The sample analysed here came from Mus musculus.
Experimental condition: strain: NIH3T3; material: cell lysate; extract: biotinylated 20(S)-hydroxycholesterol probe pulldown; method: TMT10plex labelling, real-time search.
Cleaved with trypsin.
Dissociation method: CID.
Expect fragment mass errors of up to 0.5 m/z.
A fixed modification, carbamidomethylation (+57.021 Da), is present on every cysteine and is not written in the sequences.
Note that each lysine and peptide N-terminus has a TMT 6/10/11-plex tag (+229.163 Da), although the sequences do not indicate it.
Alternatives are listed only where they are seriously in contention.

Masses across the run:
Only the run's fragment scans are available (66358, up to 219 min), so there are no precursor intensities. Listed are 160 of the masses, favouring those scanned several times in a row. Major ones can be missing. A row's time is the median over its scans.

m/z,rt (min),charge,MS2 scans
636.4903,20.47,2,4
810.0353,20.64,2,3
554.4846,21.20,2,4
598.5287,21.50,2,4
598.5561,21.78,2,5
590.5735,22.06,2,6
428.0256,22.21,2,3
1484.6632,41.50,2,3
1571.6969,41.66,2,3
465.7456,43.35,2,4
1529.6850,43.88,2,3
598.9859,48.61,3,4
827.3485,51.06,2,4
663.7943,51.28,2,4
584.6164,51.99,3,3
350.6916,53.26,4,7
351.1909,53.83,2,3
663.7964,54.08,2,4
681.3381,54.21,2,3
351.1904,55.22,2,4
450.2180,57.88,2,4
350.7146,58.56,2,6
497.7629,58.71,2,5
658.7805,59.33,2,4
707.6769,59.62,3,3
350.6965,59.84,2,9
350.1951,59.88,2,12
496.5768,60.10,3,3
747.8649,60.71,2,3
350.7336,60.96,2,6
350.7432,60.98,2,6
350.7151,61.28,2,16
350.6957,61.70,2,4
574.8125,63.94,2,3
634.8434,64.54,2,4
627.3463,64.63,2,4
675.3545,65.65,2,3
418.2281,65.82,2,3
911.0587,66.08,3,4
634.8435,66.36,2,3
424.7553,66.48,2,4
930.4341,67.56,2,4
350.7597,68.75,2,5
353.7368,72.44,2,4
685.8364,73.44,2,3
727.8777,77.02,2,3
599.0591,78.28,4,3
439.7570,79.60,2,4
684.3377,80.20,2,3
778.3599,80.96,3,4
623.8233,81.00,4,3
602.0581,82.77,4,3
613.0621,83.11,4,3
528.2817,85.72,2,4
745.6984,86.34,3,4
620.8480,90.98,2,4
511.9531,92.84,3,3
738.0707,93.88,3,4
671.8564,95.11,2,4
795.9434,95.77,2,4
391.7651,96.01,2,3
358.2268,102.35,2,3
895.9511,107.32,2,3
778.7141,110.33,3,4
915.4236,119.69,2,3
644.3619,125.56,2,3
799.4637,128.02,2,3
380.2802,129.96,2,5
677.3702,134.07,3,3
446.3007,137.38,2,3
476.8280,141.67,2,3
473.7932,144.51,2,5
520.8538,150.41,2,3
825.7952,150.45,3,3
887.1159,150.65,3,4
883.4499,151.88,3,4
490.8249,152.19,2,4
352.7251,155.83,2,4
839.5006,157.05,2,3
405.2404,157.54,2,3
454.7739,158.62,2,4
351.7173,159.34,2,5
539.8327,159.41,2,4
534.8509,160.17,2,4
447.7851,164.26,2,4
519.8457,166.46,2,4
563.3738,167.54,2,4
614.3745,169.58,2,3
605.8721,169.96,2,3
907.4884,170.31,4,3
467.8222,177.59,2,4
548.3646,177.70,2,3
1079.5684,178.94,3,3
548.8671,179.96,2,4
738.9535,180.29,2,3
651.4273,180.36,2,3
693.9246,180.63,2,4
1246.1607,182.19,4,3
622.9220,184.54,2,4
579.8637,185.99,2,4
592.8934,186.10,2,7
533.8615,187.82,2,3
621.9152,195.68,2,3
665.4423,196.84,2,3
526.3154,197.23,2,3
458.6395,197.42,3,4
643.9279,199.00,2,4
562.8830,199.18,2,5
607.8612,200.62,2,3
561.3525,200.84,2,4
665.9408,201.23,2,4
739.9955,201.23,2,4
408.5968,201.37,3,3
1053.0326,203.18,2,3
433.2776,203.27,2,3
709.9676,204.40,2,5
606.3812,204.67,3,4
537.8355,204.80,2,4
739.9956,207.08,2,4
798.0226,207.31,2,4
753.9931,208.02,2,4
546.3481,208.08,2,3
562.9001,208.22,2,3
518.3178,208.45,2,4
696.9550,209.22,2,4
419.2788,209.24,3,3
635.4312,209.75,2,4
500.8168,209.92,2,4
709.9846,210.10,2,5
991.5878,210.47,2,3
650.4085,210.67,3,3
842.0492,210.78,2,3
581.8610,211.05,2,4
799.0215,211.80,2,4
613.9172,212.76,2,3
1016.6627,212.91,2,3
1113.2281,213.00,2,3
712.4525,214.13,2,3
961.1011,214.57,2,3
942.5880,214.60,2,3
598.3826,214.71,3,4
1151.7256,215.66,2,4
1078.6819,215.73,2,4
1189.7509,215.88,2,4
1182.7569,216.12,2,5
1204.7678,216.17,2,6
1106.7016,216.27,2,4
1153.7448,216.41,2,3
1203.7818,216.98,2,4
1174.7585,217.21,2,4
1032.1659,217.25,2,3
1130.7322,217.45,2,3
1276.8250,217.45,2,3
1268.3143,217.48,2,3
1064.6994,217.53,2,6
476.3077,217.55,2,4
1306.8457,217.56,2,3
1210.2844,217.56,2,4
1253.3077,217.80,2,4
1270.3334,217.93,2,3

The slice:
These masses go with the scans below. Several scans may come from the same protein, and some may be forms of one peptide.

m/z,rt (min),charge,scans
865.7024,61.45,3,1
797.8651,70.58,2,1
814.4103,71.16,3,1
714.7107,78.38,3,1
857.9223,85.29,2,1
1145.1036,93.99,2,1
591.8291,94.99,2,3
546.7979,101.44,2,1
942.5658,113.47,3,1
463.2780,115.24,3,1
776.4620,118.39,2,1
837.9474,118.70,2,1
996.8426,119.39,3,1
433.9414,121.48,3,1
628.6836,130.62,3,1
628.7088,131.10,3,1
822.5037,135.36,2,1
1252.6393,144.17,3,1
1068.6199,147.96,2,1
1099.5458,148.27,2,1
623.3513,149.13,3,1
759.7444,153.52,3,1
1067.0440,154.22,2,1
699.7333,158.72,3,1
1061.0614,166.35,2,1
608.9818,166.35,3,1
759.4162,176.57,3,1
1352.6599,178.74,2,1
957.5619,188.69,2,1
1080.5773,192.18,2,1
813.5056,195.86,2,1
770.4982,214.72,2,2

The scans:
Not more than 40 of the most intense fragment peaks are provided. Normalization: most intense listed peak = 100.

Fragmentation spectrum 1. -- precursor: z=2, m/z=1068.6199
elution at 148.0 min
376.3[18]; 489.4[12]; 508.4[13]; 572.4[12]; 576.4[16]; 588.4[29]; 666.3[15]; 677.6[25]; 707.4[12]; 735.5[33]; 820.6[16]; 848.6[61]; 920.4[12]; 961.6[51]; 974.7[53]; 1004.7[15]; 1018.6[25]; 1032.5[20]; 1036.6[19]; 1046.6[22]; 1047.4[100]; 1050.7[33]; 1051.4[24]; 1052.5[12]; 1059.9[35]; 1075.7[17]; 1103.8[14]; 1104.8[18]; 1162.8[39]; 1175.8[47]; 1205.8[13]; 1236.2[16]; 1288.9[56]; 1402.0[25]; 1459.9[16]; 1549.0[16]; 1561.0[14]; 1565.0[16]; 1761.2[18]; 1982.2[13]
Ions assigned:
- 376.3: y1
- 489.4: y2
- 576.4: y3
- 588.4: b3
- 677.6: y4
- 707.4: a4
- 735.5: b4
- 820.6: a5
- 848.6: b5
- 961.6: b6
- 974.7: y7
- 1059.9: precursor-H2O^2
- 1075.7: b7
- 1162.8: b8
- 1175.8: y9
- 1288.9: y10
- 1402.0: y11
- 1459.9: b11
- 1549.0: y12
- 1561.0: b12
- 1761.2: b14
Best match: TQEFILNSPTVTSIK (confident, 99%)
Protein: Peroxisomal acyl-coenzyme A oxidase 1 (Acox1, Q9R0H0)

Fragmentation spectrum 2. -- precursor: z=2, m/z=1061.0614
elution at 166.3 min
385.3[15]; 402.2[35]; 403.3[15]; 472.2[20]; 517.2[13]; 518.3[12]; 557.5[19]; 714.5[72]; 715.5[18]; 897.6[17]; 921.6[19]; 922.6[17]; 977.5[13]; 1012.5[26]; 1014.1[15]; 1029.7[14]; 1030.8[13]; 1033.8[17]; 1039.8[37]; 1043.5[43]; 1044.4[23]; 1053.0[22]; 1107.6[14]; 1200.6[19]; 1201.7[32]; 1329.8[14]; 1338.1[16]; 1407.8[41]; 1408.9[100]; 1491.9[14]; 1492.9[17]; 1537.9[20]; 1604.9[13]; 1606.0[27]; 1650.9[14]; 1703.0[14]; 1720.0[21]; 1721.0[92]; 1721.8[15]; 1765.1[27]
Ions assigned:
- 385.3: y3-NH3
- 402.2: y3
- 472.2: b2
- 517.2: y4
- 557.5: a3
- 714.5: b4
- 715.5: b4 isotope
- 921.6: y7
- 1053.0: precursor-NH3^2
- 1200.6: b8
- 1407.8: y11
- 1491.9: b10
- 1604.9: b11
- 1703.0: b12-NH3
- 1720.0: b12
Best match: QNLEPLFEQYIN[Deamidated]NLR (fairly confident, 90%)
Protein: Keratin, type II cytoskeletal 6A (KRT6A, P02538, Homo sapiens) (or a close relative), a common contaminant

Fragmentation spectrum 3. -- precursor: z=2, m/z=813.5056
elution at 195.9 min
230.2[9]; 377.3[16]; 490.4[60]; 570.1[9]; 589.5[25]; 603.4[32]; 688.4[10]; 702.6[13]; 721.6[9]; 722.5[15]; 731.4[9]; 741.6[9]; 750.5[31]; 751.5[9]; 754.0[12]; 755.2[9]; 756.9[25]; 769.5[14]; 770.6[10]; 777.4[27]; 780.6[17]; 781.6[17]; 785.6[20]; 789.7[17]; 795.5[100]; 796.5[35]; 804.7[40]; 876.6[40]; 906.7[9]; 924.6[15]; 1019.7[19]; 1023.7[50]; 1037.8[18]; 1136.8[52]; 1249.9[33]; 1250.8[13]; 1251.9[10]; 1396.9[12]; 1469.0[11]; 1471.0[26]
Ions assigned:
- 377.3: b1
- 490.4: y2 or b2
- 589.5: y3
- 603.4: b3
- 702.6: y4
- 722.5: a4
- 750.5: b4
- 751.5: b4 isotope
- 789.7: y5
- 804.7: precursor-H2O^2
- 876.6: y6
- 906.7: b6-H2O
- 924.6: b6
- 1019.7: b7-H2O
- 1023.7: y7
- 1037.8: b7
- 1136.8: y8
- 1249.9: y9
Best match: FLLFSSLVNK (confident, 99%)
Protein: BOS complex subunit NOMO1 (Nomo1, Q6GQT9)

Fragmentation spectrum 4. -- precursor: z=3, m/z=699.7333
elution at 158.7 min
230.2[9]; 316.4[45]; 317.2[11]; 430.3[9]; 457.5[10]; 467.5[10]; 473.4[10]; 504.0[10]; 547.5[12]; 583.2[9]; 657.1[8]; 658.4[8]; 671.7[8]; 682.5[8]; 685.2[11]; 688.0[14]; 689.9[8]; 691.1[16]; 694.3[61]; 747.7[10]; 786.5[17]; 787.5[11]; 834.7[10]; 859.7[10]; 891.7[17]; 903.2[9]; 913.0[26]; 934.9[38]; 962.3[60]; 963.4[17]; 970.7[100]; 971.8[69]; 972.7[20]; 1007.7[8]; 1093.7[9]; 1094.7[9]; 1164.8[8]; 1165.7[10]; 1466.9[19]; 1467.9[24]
Ions assigned:
- 316.4: y3^2
- 430.3: b2
- 467.5: b6^2
- 504.0: y6^2
- 547.5: y7^2
- 583.2: y8^2
- 658.4: b4
- 786.5: b5
- 787.5: b5 isotope
- 834.7: y12^2
- 859.7: y5
- 913.0: b12^2
- 962.3: b13^2
- 1093.7: y7
- 1164.8: y8
- 1466.9: b11
Best match: SLNNQFASFIDKVR (confident, 99%)
Protein: Keratin, type II cytoskeletal 1 (KRT1, P04264, Homo sapiens) (or a close relative), a common contaminant

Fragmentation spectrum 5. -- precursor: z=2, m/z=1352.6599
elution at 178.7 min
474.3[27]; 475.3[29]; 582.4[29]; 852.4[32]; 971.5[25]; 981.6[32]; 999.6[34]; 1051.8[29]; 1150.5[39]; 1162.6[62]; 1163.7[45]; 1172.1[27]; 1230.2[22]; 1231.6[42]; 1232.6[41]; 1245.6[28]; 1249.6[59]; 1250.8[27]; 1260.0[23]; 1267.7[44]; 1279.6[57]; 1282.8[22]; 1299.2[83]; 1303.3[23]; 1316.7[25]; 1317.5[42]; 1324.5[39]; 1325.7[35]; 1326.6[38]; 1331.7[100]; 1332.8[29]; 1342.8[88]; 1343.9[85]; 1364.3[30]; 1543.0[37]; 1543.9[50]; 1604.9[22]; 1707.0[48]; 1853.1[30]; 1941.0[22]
Ions assigned:
- 474.3: b2
- 582.4: y4
- 852.4: b6
- 971.5: a7
- 981.6: b7-H2O
- 999.6: b7
- 1162.6: b8
- 1163.7: b8 isotope
- 1231.6: b9-H2O
- 1245.6: y11
- 1249.6: b9
- 1250.8: b9 isotope
- 1342.8: y12
- 1543.0: y14
- 1853.1: y16
Best match: EDGSFSFYSLPSGGYTVVPFYR (fairly confident, 90%)
Protein: BOS complex subunit NOMO1 (Nomo1, Q6GQT9)

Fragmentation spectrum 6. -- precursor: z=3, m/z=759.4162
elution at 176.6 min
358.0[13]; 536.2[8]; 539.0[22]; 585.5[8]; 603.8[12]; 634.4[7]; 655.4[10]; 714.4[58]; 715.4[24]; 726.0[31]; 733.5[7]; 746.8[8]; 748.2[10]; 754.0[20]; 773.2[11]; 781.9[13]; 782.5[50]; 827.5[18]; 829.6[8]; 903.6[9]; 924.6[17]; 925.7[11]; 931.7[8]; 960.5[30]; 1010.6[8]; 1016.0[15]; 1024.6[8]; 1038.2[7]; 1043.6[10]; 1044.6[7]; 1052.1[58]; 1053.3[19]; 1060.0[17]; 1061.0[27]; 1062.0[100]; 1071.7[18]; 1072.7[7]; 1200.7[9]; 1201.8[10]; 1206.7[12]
Ions assigned:
- 358.0: b1 or b4^2
- 539.0: y8^2
- 585.5: b3
- 603.8: y9^2
- 655.4: y5-NH3
- 714.4: b4
- 715.4: b4 isotope
- 733.5: y11^2
- 746.8: b10^2
- 773.2: y12-H2O^2
- 781.9: y12^2
- 924.6: b6
- 925.7: b6 isotope
- 1071.7: b7
- 1072.7: b7 isotope
- 1200.7: b8
Best match: QNLEPLFEQYINNLRR (fairly confident, 90%)
Protein: Keratin, type II cytoskeletal 6A (KRT6A, P02538, Homo sapiens) (or a close relative), a common contaminant

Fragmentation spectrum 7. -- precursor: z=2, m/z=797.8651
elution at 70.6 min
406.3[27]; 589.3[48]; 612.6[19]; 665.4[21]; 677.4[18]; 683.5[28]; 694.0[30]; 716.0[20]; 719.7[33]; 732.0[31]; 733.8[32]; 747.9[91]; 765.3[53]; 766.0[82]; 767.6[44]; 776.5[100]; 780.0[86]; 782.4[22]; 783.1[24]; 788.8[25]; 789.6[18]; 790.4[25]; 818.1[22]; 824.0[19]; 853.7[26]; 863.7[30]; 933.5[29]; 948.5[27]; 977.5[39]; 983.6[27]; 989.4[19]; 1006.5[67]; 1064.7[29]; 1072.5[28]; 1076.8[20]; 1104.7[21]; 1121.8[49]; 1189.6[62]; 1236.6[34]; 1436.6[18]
Ions assigned:
- 406.3: y3
- 589.3: b3
- 788.8: precursor-H2O^2
- 977.5: b7
- 989.4: y9-NH3
- 1006.5: y9
- 1189.6: b9
- 1236.6: y11
Best match: EDDSSLTPDACR (confident, 99%)
Protein: Endoplasmic reticulum-Golgi intermediate compartment protein 2 (Ergic2, Q9CR89)

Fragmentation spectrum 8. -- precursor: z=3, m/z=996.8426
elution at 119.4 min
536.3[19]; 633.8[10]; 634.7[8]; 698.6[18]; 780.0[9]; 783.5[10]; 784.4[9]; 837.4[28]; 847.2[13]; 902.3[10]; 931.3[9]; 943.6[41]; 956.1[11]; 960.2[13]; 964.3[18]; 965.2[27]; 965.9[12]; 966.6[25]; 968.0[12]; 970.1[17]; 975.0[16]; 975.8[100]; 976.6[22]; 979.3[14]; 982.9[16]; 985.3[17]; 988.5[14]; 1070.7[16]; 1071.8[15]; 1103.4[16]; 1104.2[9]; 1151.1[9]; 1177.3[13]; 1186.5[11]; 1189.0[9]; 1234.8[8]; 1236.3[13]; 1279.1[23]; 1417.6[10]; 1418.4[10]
Ions assigned:
- 698.6: b8^2
- 780.0: b9^2
- 783.5: y7
- 837.4: y8-NH3 or b10^2
- 960.2: y17^2
- 965.9: b12^2
- 1070.7: b5
- 1177.3: b16^2
- 1186.5: y11
Best match: KQLIEPVQ[Deamidated]YDEQGM[Oxidation]AFSTSEGR (doubtful, 15%); else KQ[Deamidated]LIEPVQYDEQGM[Oxidation]AFSTSEGR (doubtful, 10%); else something else (leaning, 75%)
Positional isomers that this scan does not fully resolve.
Protein: Small ribosomal subunit protein uS9m (Mrps9, Q9D7N3), if the peptide is right

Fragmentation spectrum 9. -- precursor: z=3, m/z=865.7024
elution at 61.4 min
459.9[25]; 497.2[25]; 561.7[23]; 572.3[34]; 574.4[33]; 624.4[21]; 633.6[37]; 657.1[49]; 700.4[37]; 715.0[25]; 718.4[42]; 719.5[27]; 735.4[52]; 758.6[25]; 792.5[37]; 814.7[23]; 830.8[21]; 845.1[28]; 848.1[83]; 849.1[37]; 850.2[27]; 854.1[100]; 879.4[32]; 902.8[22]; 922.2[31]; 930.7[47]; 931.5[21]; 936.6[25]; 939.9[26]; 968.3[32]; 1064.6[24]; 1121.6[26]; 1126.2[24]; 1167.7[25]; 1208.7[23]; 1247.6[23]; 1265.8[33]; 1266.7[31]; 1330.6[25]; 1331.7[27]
Ions assigned:
- 561.7: y15^2
- 572.3: b6
- 574.4: y8
- 624.4: y17-H2O^2
- 633.6: y17^2
- 715.0: y18^2
- 718.4: y10
- 735.4: b7
- 758.6: y19^2
- 792.5: b8
- 814.7: b19-H2O^2
- 830.8: y21^2
- 879.4: b9
- 902.8: y23^2
- 930.7: y24^2 or b21-H2O^2
- 936.6: b10
- 939.9: b21^2
- 968.3: b22^2
- 1064.6: y14
- 1121.6: y15
- 1167.7: b13
- 1208.7: y16
- 1247.6: y17-H2O
- 1330.6: b14
Best match: GGGGGGYGSGGSSYGSGGGS[Dehydrated]YGSGGGGGGGR (doubtful, 35%); else GGGGGGYGSGGSSYGS[Dehydrated]GGGSYGSGGGGGGGR (doubtful, 25%); else GGGGGGYGSGGSSYGSGGGSYGS[Dehydrated]GGGGGGGR (doubtful, 10%); else something else (doubtful, 30%)
Positional isomers that this scan does not fully resolve.
Protein: Keratin, type II cytoskeletal 1 (KRT1, P04264, Homo sapiens) (or a close relative), a common contaminant, if the peptide is right

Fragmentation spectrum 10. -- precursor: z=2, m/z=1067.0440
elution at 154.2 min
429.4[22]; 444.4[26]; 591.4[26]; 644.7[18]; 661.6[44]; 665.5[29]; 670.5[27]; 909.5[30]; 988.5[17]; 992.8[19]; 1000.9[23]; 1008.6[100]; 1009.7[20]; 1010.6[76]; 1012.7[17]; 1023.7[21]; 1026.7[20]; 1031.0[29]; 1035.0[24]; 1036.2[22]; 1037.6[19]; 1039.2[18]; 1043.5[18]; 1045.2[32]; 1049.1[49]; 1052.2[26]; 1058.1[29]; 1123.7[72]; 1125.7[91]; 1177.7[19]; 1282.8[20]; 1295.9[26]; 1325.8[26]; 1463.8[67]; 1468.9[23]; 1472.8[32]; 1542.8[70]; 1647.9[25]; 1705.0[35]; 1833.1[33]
Ions assigned:
- 429.4: b3
- 661.6: y5
- 670.5: b6
- 909.5: y7
- 992.8: b10-H2O
- 1008.6: y8
- 1009.7: y8 isotope
- 1010.6: b10
- 1058.1: precursor-H2O^2
- 1123.7: y9
- 1125.7: b11
- 1295.9: y11
- 1325.8: b13
- 1463.8: y13
- 1472.8: b14
- 1647.9: y15
- 1705.0: y16
- 1833.1: y18
Best match: AGAGPSPAGDDVTFPEFLR (confident, 99%)
Protein: Carbohydrate sulfotransferase 14 (Chst14, Q80V53)

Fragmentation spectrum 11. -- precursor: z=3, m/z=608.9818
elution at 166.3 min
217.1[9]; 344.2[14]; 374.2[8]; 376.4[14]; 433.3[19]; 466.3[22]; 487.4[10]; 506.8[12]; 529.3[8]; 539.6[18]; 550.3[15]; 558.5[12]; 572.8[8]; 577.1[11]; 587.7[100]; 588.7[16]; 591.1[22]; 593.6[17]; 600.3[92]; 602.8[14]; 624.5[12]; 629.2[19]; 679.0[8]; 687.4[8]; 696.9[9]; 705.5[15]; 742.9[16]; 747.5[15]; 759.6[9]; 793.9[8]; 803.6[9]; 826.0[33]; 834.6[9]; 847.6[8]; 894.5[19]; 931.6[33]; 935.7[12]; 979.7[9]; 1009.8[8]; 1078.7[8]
Ions assigned:
- 344.2: y5^2
- 466.3: y7^2
- 487.4: b2 or b6-H2O^2
- 550.3: y4
- 600.3: b3
- 687.4: y5
- 747.5: b4
- 759.6: b10-H2O^2
- 826.0: b11^2
- 834.6: y6
- 894.5: b5
- 931.6: y7
- 1078.7: y8
Best match: EQLM[Oxidation]FPFHFLDR (confident, 99%)
Protein: Small ribosomal subunit protein uS9m (Mrps9, Q9D7N3)

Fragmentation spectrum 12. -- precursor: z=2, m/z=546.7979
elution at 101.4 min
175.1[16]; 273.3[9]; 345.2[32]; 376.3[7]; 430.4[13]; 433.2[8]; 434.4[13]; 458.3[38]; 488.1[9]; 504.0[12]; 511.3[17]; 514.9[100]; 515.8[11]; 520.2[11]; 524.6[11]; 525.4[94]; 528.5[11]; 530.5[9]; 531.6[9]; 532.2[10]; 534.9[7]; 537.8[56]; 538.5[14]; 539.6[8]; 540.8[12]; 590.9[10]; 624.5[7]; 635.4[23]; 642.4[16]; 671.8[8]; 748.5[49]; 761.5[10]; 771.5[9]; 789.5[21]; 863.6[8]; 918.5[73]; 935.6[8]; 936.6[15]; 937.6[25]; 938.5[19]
Ions assigned:
- 175.1: y1
- 345.2: b1
- 430.4: a2
- 433.2: y3-H2O
- 458.3: b2
- 537.8: precursor-H2O^2
- 624.5: b4-H2O
- 635.4: y5
- 642.4: b4
- 748.5: y6
- 771.5: b5-H2O
- 789.5: b5
- 918.5: b6
Best match: DIPSFER (fairly confident, 95%)
Protein: 26S proteasome non-ATPase regulatory subunit 8 (Psmd8, Q9CX56)

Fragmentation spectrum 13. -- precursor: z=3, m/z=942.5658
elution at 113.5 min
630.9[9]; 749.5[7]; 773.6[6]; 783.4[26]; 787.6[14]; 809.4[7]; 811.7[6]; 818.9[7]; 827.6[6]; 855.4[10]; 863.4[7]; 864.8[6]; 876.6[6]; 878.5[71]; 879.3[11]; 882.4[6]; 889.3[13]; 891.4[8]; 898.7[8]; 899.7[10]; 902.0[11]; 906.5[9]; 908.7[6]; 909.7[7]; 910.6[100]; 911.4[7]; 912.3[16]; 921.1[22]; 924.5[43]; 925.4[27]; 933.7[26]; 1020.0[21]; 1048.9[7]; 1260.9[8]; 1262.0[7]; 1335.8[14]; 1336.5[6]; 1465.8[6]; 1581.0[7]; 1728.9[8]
Ions assigned:
- 630.9: b7^2
- 783.4: y10^2
- 787.6: y5
- 889.3: y12^2
- 1020.0: b12^2
- 1048.9: b5
- 1260.9: b7
- 1262.0: b7 isotope
Best match: YAQVKPDGTYVKPLSNK with an M+1 precursor (tentative, 40%); else something else (tentative, 60%)
Protein: Peroxisomal acyl-coenzyme A oxidase 1 (Acox1, Q9R0H0), if the peptide is right

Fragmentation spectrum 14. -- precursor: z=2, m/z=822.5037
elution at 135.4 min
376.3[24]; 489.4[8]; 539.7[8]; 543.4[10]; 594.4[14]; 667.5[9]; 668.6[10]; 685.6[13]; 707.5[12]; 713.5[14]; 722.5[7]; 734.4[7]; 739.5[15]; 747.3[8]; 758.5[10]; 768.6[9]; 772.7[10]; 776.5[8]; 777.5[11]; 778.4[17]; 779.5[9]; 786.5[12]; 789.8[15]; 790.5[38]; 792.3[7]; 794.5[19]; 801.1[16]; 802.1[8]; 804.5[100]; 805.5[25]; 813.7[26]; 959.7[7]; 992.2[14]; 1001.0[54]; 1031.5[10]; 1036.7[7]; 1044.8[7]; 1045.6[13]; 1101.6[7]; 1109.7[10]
Ions assigned:
- 376.3: y1
- 489.4: y2
- 713.5: b5
- 776.5: y5-H2O
- 777.5: y5-NH3
- 794.5: y5
- 813.7: precursor-H2O^2
Best match: GGRGRHPAHLK (leaning, 75%); else something else (doubtful, 25%)

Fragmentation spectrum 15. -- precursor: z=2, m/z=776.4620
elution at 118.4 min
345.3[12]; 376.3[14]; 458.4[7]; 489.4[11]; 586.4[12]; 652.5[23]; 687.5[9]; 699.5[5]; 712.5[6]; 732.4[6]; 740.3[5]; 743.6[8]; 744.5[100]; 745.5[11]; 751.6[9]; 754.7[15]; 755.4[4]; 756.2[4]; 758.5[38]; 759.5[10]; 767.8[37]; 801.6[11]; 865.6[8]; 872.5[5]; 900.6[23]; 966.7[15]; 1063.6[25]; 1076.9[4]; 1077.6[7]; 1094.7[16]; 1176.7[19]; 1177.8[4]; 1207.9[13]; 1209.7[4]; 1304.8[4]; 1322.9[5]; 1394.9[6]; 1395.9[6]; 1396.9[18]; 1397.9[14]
Ions assigned:
- 345.3: b1
- 376.3: y1
- 458.4: b2
- 489.4: y2
- 586.4: b3
- 652.5: y3
- 687.5: b4
- 751.6: y4
- 767.8: precursor-H2O^2
- 801.6: b5
- 865.6: y5
- 872.5: a6
- 900.6: b6
- 966.7: y6
- 1063.6: b7
- 1077.6: y7-NH3
- 1094.7: y7
- 1176.7: b8
- 1177.8: b8 isotope
- 1207.9: y8
Best match: DIQTNVYIK (confident, 99%)
Protein: 26S proteasome non-ATPase regulatory subunit 8 (Psmd8, Q9CX56)

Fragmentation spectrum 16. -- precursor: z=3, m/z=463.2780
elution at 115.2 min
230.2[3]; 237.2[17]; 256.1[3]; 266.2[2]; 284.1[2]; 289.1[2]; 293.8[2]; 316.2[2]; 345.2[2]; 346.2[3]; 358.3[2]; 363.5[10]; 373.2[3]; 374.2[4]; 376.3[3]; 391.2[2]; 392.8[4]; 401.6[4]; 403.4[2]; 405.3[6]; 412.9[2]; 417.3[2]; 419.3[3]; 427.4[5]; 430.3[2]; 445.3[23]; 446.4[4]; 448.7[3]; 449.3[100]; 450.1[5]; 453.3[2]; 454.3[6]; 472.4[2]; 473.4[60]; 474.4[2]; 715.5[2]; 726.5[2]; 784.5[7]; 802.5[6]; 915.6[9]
Ions assigned: no assignments
Best match: unknown

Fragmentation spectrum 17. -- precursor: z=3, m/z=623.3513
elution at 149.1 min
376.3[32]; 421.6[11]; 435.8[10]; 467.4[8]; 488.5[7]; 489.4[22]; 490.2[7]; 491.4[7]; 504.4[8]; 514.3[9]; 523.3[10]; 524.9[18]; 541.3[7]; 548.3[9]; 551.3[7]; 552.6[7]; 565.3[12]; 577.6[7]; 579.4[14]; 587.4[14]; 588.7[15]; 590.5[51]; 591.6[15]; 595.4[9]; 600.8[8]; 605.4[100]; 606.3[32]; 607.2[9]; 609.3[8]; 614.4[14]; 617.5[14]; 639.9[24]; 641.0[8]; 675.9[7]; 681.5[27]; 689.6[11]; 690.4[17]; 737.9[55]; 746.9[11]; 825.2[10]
Ions assigned:
- 376.3: y1
- 489.4: y2
- 490.2: y2 isotope
- 524.9: b6^2
- 590.5: y3
- 591.6: y3 isotope
- 609.3: b3
- 617.5: precursor-H2O^3
- 639.9: b8^2
- 681.5: b9-H2O^2
- 689.6: y4
- 690.4: b9^2
- 737.9: b10-H2O^2
Best match: EHLYFEMVTIK (confident, 99%)
Protein: BOS complex subunit NOMO1 (Nomo1, Q6GQT9)

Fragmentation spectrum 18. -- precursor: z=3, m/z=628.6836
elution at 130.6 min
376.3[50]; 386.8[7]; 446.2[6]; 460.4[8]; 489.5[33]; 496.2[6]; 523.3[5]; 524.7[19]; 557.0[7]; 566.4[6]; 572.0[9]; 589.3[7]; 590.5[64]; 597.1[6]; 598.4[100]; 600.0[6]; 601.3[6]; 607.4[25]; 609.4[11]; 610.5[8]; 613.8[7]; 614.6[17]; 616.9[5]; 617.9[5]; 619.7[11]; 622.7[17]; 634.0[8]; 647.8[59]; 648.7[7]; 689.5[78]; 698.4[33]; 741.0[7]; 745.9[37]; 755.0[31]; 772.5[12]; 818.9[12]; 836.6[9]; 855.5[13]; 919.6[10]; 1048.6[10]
Compared with scan 17, the neutral mass is about 16.00 Da heavier. Recurring here: scan 17's b3, b6^2, y1, y2, y3 and y4. Moved by the same mass, divided by the ion's charge: scan 17's b8^2 to 647.8, b9^2 to 698.4.
Ions assigned:
- 376.3: y1
- 386.8: b4^2
- 460.4: b5^2
- 489.5: y2
- 524.7: b6^2
- 557.0: y7^2
- 590.5: y3
- 598.4: b7^2
- 609.4: b3
- 622.7: precursor-H2O^3
- 647.8: b8^2
- 689.5: y4
- 698.4: b9^2
- 745.9: b10-H2O^2
- 755.0: b10^2
- 772.5: b4
- 836.6: y5
- 919.6: b5
- 1048.6: b6
Best match: EHLYFEM[Oxidation]VTIK (confident, 99%)
Protein: BOS complex subunit NOMO1 (Nomo1, Q6GQT9)

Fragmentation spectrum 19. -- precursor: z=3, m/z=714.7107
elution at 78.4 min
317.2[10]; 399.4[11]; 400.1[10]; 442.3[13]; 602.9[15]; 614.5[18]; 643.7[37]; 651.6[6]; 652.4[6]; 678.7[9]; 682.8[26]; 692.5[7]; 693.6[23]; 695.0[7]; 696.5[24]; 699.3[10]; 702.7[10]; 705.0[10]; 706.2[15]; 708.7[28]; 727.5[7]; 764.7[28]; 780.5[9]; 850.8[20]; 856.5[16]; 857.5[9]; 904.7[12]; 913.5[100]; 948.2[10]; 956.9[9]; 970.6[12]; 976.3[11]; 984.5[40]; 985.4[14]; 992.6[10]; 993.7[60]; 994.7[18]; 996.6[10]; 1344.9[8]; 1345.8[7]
Ions assigned:
- 317.2: b1
- 399.4: y8^2
- 442.3: y4
- 614.5: b4
- 643.7: y14^2
- 651.6: y6-H2O
- 692.5: b13-H2O^2
- 708.7: precursor-H2O^3
- 727.5: b5
- 764.7: y16^2
- 780.5: y8-NH3
- 850.8: b16^2
- 856.5: b6
- 857.5: b6 isotope
- 970.6: b8
- 984.5: b19^2
- 996.6: y10-NH3
- 1344.9: b12
- 1345.8: b12 isotope
Best match: SPAELEGGSASEGAARPVAR with an M+1 precursor (confident, 99%)
Protein: Macrophage colony-stimulating factor 1 (Csf1, P07141)

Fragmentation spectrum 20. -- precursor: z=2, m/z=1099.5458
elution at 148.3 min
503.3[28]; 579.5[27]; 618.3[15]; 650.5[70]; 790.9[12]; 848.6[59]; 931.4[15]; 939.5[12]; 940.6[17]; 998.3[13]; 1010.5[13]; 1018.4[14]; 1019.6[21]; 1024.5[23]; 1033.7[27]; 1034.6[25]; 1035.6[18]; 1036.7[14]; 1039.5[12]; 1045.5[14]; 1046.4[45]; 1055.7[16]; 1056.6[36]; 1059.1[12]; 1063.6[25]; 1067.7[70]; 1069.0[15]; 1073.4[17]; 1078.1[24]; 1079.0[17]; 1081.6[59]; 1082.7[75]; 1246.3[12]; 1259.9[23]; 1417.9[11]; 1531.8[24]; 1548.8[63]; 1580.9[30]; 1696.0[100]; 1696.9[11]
Ions assigned:
- 503.3: y4
- 579.5: b3
- 618.3: y5
- 650.5: b4
- 848.6: b13^2
- 939.5: y8
- 940.6: b15^2
- 1033.7: b16^2
- 1055.7: b8-H2O
- 1056.6: b8-NH3
- 1259.9: b9
- 1417.9: b11
- 1531.8: y13-NH3
- 1548.8: y13
- 1580.9: b12
- 1696.0: b13
- 1696.9: b13 isotope
Best match: VHLAPPQTWTGYDPSWN (confident, 99%)
Protein: Alpha-1,3-mannosyl-glycoprotein 2-beta-N-acetylglucosaminyltransferase (Mgat1, P27808)

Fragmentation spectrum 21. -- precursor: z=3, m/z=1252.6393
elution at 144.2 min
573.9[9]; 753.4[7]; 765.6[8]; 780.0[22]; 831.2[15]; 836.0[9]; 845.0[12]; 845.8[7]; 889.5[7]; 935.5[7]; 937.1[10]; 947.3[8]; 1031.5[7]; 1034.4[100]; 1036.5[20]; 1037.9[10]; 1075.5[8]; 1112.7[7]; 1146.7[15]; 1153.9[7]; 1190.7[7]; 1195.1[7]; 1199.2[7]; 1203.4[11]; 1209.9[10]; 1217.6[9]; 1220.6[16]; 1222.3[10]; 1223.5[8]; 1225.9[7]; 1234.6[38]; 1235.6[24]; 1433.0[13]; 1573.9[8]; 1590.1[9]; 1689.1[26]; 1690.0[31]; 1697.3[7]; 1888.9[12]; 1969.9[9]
Ions assigned:
- 573.9: b6^2
- 831.2: y15^2 or b3
- 836.0: b11-H2O^2
- 845.0: b11^2
- 937.1: y17^2
- 1031.5: b5
- 1034.4: y19^2
- 1036.5: y9
- 1146.7: b6
- 1225.9: b7-H2O
- 1433.0: y13
- 1689.1: b11
- 1690.0: b11 isotope
- 1969.9: y18
Best match: DKESLDPSNLMPPPNQTPSPDQPFTLSTSR with an M+1 precursor (fairly confident, 90%)
Protein: Holocytochrome c-type synthase (Hccs, P53702)

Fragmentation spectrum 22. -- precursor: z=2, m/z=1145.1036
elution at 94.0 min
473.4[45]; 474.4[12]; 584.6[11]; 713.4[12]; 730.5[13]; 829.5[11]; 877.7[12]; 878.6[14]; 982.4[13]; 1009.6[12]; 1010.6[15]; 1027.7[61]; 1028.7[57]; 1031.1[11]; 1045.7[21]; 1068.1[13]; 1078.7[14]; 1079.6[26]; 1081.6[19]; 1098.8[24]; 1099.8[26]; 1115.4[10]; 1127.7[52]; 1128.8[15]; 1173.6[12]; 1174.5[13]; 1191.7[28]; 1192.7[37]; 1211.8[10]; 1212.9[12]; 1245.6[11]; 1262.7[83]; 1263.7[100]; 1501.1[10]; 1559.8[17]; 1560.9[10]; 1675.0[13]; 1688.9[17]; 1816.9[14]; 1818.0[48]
Ions assigned:
- 473.4: y2
- 474.4: y2 isotope
- 713.4: y4-NH3
- 730.5: y4
- 829.5: y5
- 877.7: b6
- 1009.6: y7-H2O
- 1010.6: y7-NH3
- 1027.7: y7
- 1078.7: b9
- 1081.6: y8-NH3
- 1098.8: y8
- 1173.6: b10-H2O
- 1174.5: b10-NH3
- 1191.7: b10
- 1211.8: y9
- 1245.6: b11-NH3
- 1262.7: b11
- 1559.8: b14
- 1560.9: b14 isotope
- 1816.9: b16
Best match: EQESSSGGSLAPTVQEPK (fairly confident, 90%)
Protein: Protein disulfide-isomerase TMX3 (Tmx3, Q8BXZ1)

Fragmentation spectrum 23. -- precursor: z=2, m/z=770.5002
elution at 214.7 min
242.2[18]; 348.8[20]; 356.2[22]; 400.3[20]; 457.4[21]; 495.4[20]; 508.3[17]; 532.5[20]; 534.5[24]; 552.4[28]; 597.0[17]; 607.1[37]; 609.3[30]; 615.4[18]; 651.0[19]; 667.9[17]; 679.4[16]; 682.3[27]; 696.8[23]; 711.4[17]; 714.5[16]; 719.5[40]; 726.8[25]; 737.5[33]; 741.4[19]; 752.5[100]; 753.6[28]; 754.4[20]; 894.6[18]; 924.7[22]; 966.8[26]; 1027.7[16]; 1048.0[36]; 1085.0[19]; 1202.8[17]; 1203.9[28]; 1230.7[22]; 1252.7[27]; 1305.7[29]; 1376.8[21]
Ions assigned: no assignments
Best match: none found

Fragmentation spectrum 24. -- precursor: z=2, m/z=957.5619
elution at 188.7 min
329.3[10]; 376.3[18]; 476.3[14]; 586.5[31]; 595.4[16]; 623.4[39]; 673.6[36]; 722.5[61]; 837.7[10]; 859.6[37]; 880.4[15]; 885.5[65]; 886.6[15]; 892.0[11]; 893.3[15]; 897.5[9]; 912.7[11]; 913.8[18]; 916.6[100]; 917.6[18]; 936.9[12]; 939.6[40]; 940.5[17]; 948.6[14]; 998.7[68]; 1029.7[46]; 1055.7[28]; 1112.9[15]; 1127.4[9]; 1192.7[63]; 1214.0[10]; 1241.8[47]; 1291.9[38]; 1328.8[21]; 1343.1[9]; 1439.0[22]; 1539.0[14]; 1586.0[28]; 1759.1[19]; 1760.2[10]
Ions assigned:
- 329.3: b1
- 376.3: y1
- 476.3: b2
- 586.5: y3
- 595.4: a3
- 623.4: b3
- 673.6: y4
- 722.5: b4
- 859.6: y6
- 885.5: b5
- 886.6: b5 isotope
- 916.6: y7
- 917.6: y7 isotope
- 948.6: precursor-H2O^2
- 998.7: b6
- 1029.7: y8
- 1055.7: b7
- 1112.9: b8
- 1192.7: y9
- 1241.8: b9
- 1291.9: y10
- 1328.8: b10
- 1439.0: y11
- 1539.0: b12
- 1586.0: y12
Best match: VFFVYIGGESPLK (confident, 99%)
Protein: Protein disulfide-isomerase TMX3 (Tmx3, Q8BXZ1)

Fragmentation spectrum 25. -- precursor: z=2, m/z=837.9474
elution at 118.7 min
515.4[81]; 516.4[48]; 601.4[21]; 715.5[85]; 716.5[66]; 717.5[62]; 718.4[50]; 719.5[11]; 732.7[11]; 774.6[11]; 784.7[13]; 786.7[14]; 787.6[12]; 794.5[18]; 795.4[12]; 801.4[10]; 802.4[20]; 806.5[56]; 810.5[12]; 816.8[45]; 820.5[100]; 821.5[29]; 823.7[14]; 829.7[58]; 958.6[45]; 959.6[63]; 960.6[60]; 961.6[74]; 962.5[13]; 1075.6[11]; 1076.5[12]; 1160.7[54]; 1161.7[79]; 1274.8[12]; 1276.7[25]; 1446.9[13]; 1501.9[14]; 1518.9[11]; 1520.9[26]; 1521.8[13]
Ions assigned:
- 515.4: y4
- 715.5: b5
- 717.5: y6
- 786.7: b6
- 958.6: b8
- 1075.6: y10
- 1160.7: b10
Best match: GLSLDAGDSDLQVR (fairly confident, 90%)
Protein: Carbohydrate sulfotransferase 14 (Chst14, Q80V53)

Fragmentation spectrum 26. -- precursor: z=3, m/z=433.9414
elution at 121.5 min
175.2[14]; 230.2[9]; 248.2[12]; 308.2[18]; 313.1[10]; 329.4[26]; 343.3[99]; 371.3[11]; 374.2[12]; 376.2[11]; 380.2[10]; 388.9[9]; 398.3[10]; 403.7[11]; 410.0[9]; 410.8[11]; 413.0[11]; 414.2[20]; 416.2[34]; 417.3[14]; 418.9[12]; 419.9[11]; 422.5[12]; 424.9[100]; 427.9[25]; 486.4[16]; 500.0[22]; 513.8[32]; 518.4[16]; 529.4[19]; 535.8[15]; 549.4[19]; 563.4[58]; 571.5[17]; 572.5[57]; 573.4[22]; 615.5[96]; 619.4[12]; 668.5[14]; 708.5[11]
Ions assigned:
- 175.2: y1
- 308.2: y5^2
- 329.4: b1
- 343.3: b4^2
- 371.3: y3
- 486.4: y8^2
- 513.8: b7^2
- 529.4: b3
- 563.4: b8^2
- 615.5: y5
Best match: VVTRFPPVR (confident, 99%)
Protein: Alpha-N-acetylgalactosaminide alpha-2,6-sialyltransferase 1 (St6galnac1, Q9QZ39)

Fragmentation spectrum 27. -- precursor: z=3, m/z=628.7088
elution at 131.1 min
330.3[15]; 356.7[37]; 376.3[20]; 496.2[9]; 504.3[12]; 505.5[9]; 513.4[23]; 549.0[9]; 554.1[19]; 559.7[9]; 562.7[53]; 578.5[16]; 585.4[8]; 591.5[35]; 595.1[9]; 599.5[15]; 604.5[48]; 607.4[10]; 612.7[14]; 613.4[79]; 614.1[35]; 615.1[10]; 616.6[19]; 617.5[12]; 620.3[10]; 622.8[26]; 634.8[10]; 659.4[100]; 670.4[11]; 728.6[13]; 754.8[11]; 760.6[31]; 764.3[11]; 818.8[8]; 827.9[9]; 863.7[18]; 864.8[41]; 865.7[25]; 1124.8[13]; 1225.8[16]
Ions assigned:
- 330.3: y3^2
- 356.7: b4^2
- 376.3: y1
- 513.4: b7^2
- 554.1: b8-H2O^2
- 562.7: b8^2
- 604.5: b9-H2O^2
- 613.4: b9^2
- 622.8: precursor-H2O^3
- 659.4: y3
- 760.6: y4
- 1124.8: b8
- 1225.8: b9
Best match: NRPDVLTVTPWK (confident, 99%)
Protein: N-acetyllactosaminide alpha-1,3-galactosyltransferase (Ggta1, P23336)

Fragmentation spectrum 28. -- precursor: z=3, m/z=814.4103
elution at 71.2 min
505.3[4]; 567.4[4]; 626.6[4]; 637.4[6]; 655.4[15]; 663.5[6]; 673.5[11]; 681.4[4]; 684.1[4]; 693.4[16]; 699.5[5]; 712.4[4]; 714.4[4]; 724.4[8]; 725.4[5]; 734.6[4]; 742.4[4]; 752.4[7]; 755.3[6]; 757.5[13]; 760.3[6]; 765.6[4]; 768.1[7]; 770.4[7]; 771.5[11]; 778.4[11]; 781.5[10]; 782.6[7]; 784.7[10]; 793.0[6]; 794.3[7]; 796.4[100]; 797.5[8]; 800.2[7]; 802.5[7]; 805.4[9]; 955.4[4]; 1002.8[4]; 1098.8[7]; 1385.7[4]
Ions assigned: no assignments
Best match: unidentified

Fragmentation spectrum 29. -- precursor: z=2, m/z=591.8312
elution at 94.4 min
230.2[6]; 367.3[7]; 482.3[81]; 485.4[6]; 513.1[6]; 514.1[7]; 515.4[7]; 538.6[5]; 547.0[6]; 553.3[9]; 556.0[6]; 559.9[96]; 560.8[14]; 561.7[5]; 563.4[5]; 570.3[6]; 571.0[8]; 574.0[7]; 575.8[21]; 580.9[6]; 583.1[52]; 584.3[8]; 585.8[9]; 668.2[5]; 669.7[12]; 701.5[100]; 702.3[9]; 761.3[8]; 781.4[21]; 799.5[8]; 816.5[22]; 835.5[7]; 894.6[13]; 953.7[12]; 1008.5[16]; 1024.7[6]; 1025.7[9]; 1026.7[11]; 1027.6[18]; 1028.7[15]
Ions assigned:
- 367.3: b1
- 482.3: b2
- 515.4: y4
- 583.1: precursor-H2O^2
- 668.2: b3
- 701.5: y5
- 702.3: y5 isotope
- 781.4: b4
- 799.5: y6-NH3
- 816.5: y6
- 894.6: b5
- 1008.5: b6
Best match: HDWIINR (confident, 99%)
Protein: Holocytochrome c-type synthase (Hccs, P53702)

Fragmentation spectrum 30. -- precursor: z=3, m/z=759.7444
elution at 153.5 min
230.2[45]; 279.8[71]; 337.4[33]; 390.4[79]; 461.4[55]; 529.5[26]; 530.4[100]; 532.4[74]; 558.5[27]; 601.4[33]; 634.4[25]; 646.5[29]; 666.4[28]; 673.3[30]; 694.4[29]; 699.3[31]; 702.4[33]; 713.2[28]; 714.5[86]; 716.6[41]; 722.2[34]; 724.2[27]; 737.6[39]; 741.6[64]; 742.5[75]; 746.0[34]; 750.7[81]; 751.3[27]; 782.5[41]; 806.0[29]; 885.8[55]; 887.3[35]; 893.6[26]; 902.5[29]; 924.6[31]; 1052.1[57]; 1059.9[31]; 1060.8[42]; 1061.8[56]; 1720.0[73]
Against scan 2, the neutral mass is about 156.10 Da heavier. Shared peaks include scan 2's b4 and b12. Moved by the same mass: that scan's y3 to 558.5 (y4 here), y4 to 673.3 (y5 here).
Ions assigned:
- 279.8: y4^2
- 337.4: y5^2
- 558.5: y4
- 673.3: y5
- 714.5: b4
- 737.6: b10-H2O^2
- 782.5: y12^2
- 924.6: b6
- 1052.1: b15^2
- 1720.0: b12
Best match: QNLEPLFEQYIN[Deamidated]NLRR (leaning, 75%); else something else (doubtful, 25%)
Protein: Keratin, type II cytoskeletal 6A (KRT6A, P02538, Homo sapiens) (or a close relative), a common contaminant, if the peptide is right

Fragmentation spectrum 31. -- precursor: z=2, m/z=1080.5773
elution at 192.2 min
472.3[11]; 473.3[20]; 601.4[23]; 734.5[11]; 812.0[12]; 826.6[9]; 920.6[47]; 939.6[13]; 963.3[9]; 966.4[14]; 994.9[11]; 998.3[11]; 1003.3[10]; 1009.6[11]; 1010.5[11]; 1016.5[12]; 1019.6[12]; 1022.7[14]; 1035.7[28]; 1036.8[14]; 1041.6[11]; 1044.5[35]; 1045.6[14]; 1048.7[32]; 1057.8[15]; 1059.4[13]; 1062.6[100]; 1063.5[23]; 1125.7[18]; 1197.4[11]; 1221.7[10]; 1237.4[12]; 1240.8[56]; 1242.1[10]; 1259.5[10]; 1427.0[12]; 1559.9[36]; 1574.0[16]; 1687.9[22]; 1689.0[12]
Ions assigned:
- 472.3: b2
- 473.3: y2
- 601.4: b3
- 734.5: y4
- 826.6: b5
- 920.6: y5
- 939.6: b6
- 1035.7: y6
- 1036.8: y6 isotope
- 1125.7: b7
- 1221.7: y7
- 1240.8: b8
- 1559.9: y10
- 1574.0: b10
- 1687.9: b11
Best match: IEEPQLWDWFNPK (confident, 99%)
Protein: N-acetyllactosaminide alpha-1,3-galactosyltransferase (Ggta1, P23336)

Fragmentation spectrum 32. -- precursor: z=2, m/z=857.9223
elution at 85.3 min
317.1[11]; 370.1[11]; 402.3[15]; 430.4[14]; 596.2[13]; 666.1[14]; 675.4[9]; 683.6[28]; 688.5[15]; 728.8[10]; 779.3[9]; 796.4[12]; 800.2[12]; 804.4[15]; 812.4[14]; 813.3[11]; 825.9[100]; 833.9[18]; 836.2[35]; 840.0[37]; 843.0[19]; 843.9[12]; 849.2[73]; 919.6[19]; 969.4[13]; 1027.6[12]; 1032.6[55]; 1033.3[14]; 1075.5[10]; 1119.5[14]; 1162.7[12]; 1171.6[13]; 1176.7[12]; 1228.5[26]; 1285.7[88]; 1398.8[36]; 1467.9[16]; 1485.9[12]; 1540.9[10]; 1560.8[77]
Ions assigned:
- 402.3: a2
- 430.4: b2
- 596.2: y6
- 683.6: y7
- 688.5: b6
- 796.4: y8
- 849.2: precursor-H2O^2
- 919.6: b8
- 1027.6: y10
- 1032.6: b9
- 1119.5: b10
- 1171.6: y12
- 1176.7: b11
- 1228.5: y13
- 1285.7: y14
- 1398.8: y15
- 1540.9: b15
Best match: SIGGGSCAISGGYGSR (confident, 99%)
Protein: Keratin, type II cytoskeletal 6A (KRT6A, P02538, Homo sapiens) (or a close relative), a common contaminant

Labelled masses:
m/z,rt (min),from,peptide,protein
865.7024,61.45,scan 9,GGGGGGYGSGGSSYGSGGGS[Dehydrated]YGSGGGGGGGR (only a guess),"KRT1 of Homo sapiens (or a close relative), a contaminant, if the peptide is right"
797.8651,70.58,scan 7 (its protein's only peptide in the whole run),EDDSSLTPDACR,Ergic2 (rests on one peptide)
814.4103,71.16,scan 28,unlabelled,-
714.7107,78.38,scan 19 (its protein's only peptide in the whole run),SPAELEGGSASEGAARPVAR with an M+1 precursor,Csf1 (rests on one peptide)
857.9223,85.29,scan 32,SIGGGSCAISGGYGSR,"KRT6A of Homo sapiens (or a close relative), a contaminant"
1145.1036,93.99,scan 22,EQESSSGGSLAPTVQEPK,Tmx3
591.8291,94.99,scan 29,HDWIINR,Hccs
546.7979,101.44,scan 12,DIPSFER,Psmd8
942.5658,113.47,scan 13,YAQVKPDGTYVKPLSNK with an M+1 precursor (only a guess),"Acox1, if the peptide is right"
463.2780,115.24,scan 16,unlabelled,-
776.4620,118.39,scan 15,DIQTNVYIK,Psmd8
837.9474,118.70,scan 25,GLSLDAGDSDLQVR,Chst14
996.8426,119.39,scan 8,KQLIEPVQ[Deamidated]YDEQGM[Oxidation]AFSTSEGR (only a guess),"Mrps9, if the peptide is right"
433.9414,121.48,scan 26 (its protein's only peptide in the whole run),VVTRFPPVR,St6galnac1 (rests on one peptide)
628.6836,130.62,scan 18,EHLYFEM[Oxidation]VTIK,Nomo1
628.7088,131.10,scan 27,NRPDVLTVTPWK,Ggta1
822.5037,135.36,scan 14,GGRGRHPAHLK (uncertain),-
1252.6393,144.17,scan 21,DKESLDPSNLMPPPNQTPSPDQPFTLSTSR with an M+1 precursor,Hccs
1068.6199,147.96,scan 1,TQEFILNSPTVTSIK,Acox1
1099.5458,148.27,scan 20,VHLAPPQTWTGYDPSWN,Mgat1
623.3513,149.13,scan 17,EHLYFEMVTIK,Nomo1
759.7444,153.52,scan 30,QNLEPLFEQYIN[Deamidated]NLRR (uncertain),"KRT6A of Homo sapiens (or a close relative), a contaminant, if the peptide is right"
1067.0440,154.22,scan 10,AGAGPSPAGDDVTFPEFLR,Chst14
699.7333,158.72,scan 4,SLNNQFASFIDKVR,"KRT1 of Homo sapiens (or a close relative), a contaminant"
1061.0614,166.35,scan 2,QNLEPLFEQYIN[Deamidated]NLR,"KRT6A of Homo sapiens (or a close relative), a contaminant"
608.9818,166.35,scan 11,EQLM[Oxidation]FPFHFLDR,Mrps9
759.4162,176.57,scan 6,QNLEPLFEQYINNLRR,"KRT6A of Homo sapiens (or a close relative), a contaminant"
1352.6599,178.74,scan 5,EDGSFSFYSLPSGGYTVVPFYR,Nomo1
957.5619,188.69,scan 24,VFFVYIGGESPLK,Tmx3
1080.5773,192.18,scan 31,IEEPQLWDWFNPK,Ggta1
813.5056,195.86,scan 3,FLLFSSLVNK,Nomo1
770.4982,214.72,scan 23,unlabelled,-

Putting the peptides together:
- Scans 2, 6 and 32: 3 peptides of Keratin, type II cytoskeletal 6A (KRT6A, P02538, Homo sapiens), a common contaminant. These scans cover residues 71-86 and 208-223 of its 564 residues. Scan 30 may belong here too.
- Scans 3, 5, 17 and 18: 3 peptides of BOS complex subunit NOMO1 (Nomo1, Q6GQT9). These scans cover residues 227-236, 267-288 and 374-384 of its 1214 residues.
- Scans 10 and 25: 2 peptides of Carbohydrate sulfotransferase 14 (Chst14, Q80V53). These scans cover residues 92-105 and 247-265 of its 376 residues.
- Scans 12 and 15: 2 peptides of 26S proteasome non-ATPase regulatory subunit 8 (Psmd8, Q9CX56). These scans cover residues 163-169 and 222-230 of its 353 residues.
- Scans 21 and 29: 2 peptides of Holocytochrome c-type synthase (Hccs, P53702). These scans cover residues 79-108 and 215-221 of its 272 residues.
- Scans 22 and 24: 2 peptides of Protein disulfide-isomerase TMX3 (Tmx3, Q8BXZ1). These scans cover residues 155-167 and 431-448 of its 456 residues.
- Scans 27 and 31: 2 peptides of N-acetyllactosaminide alpha-1,3-galactosyltransferase (Ggta1, P23336). These scans cover residues 106-130 of its 394 residues.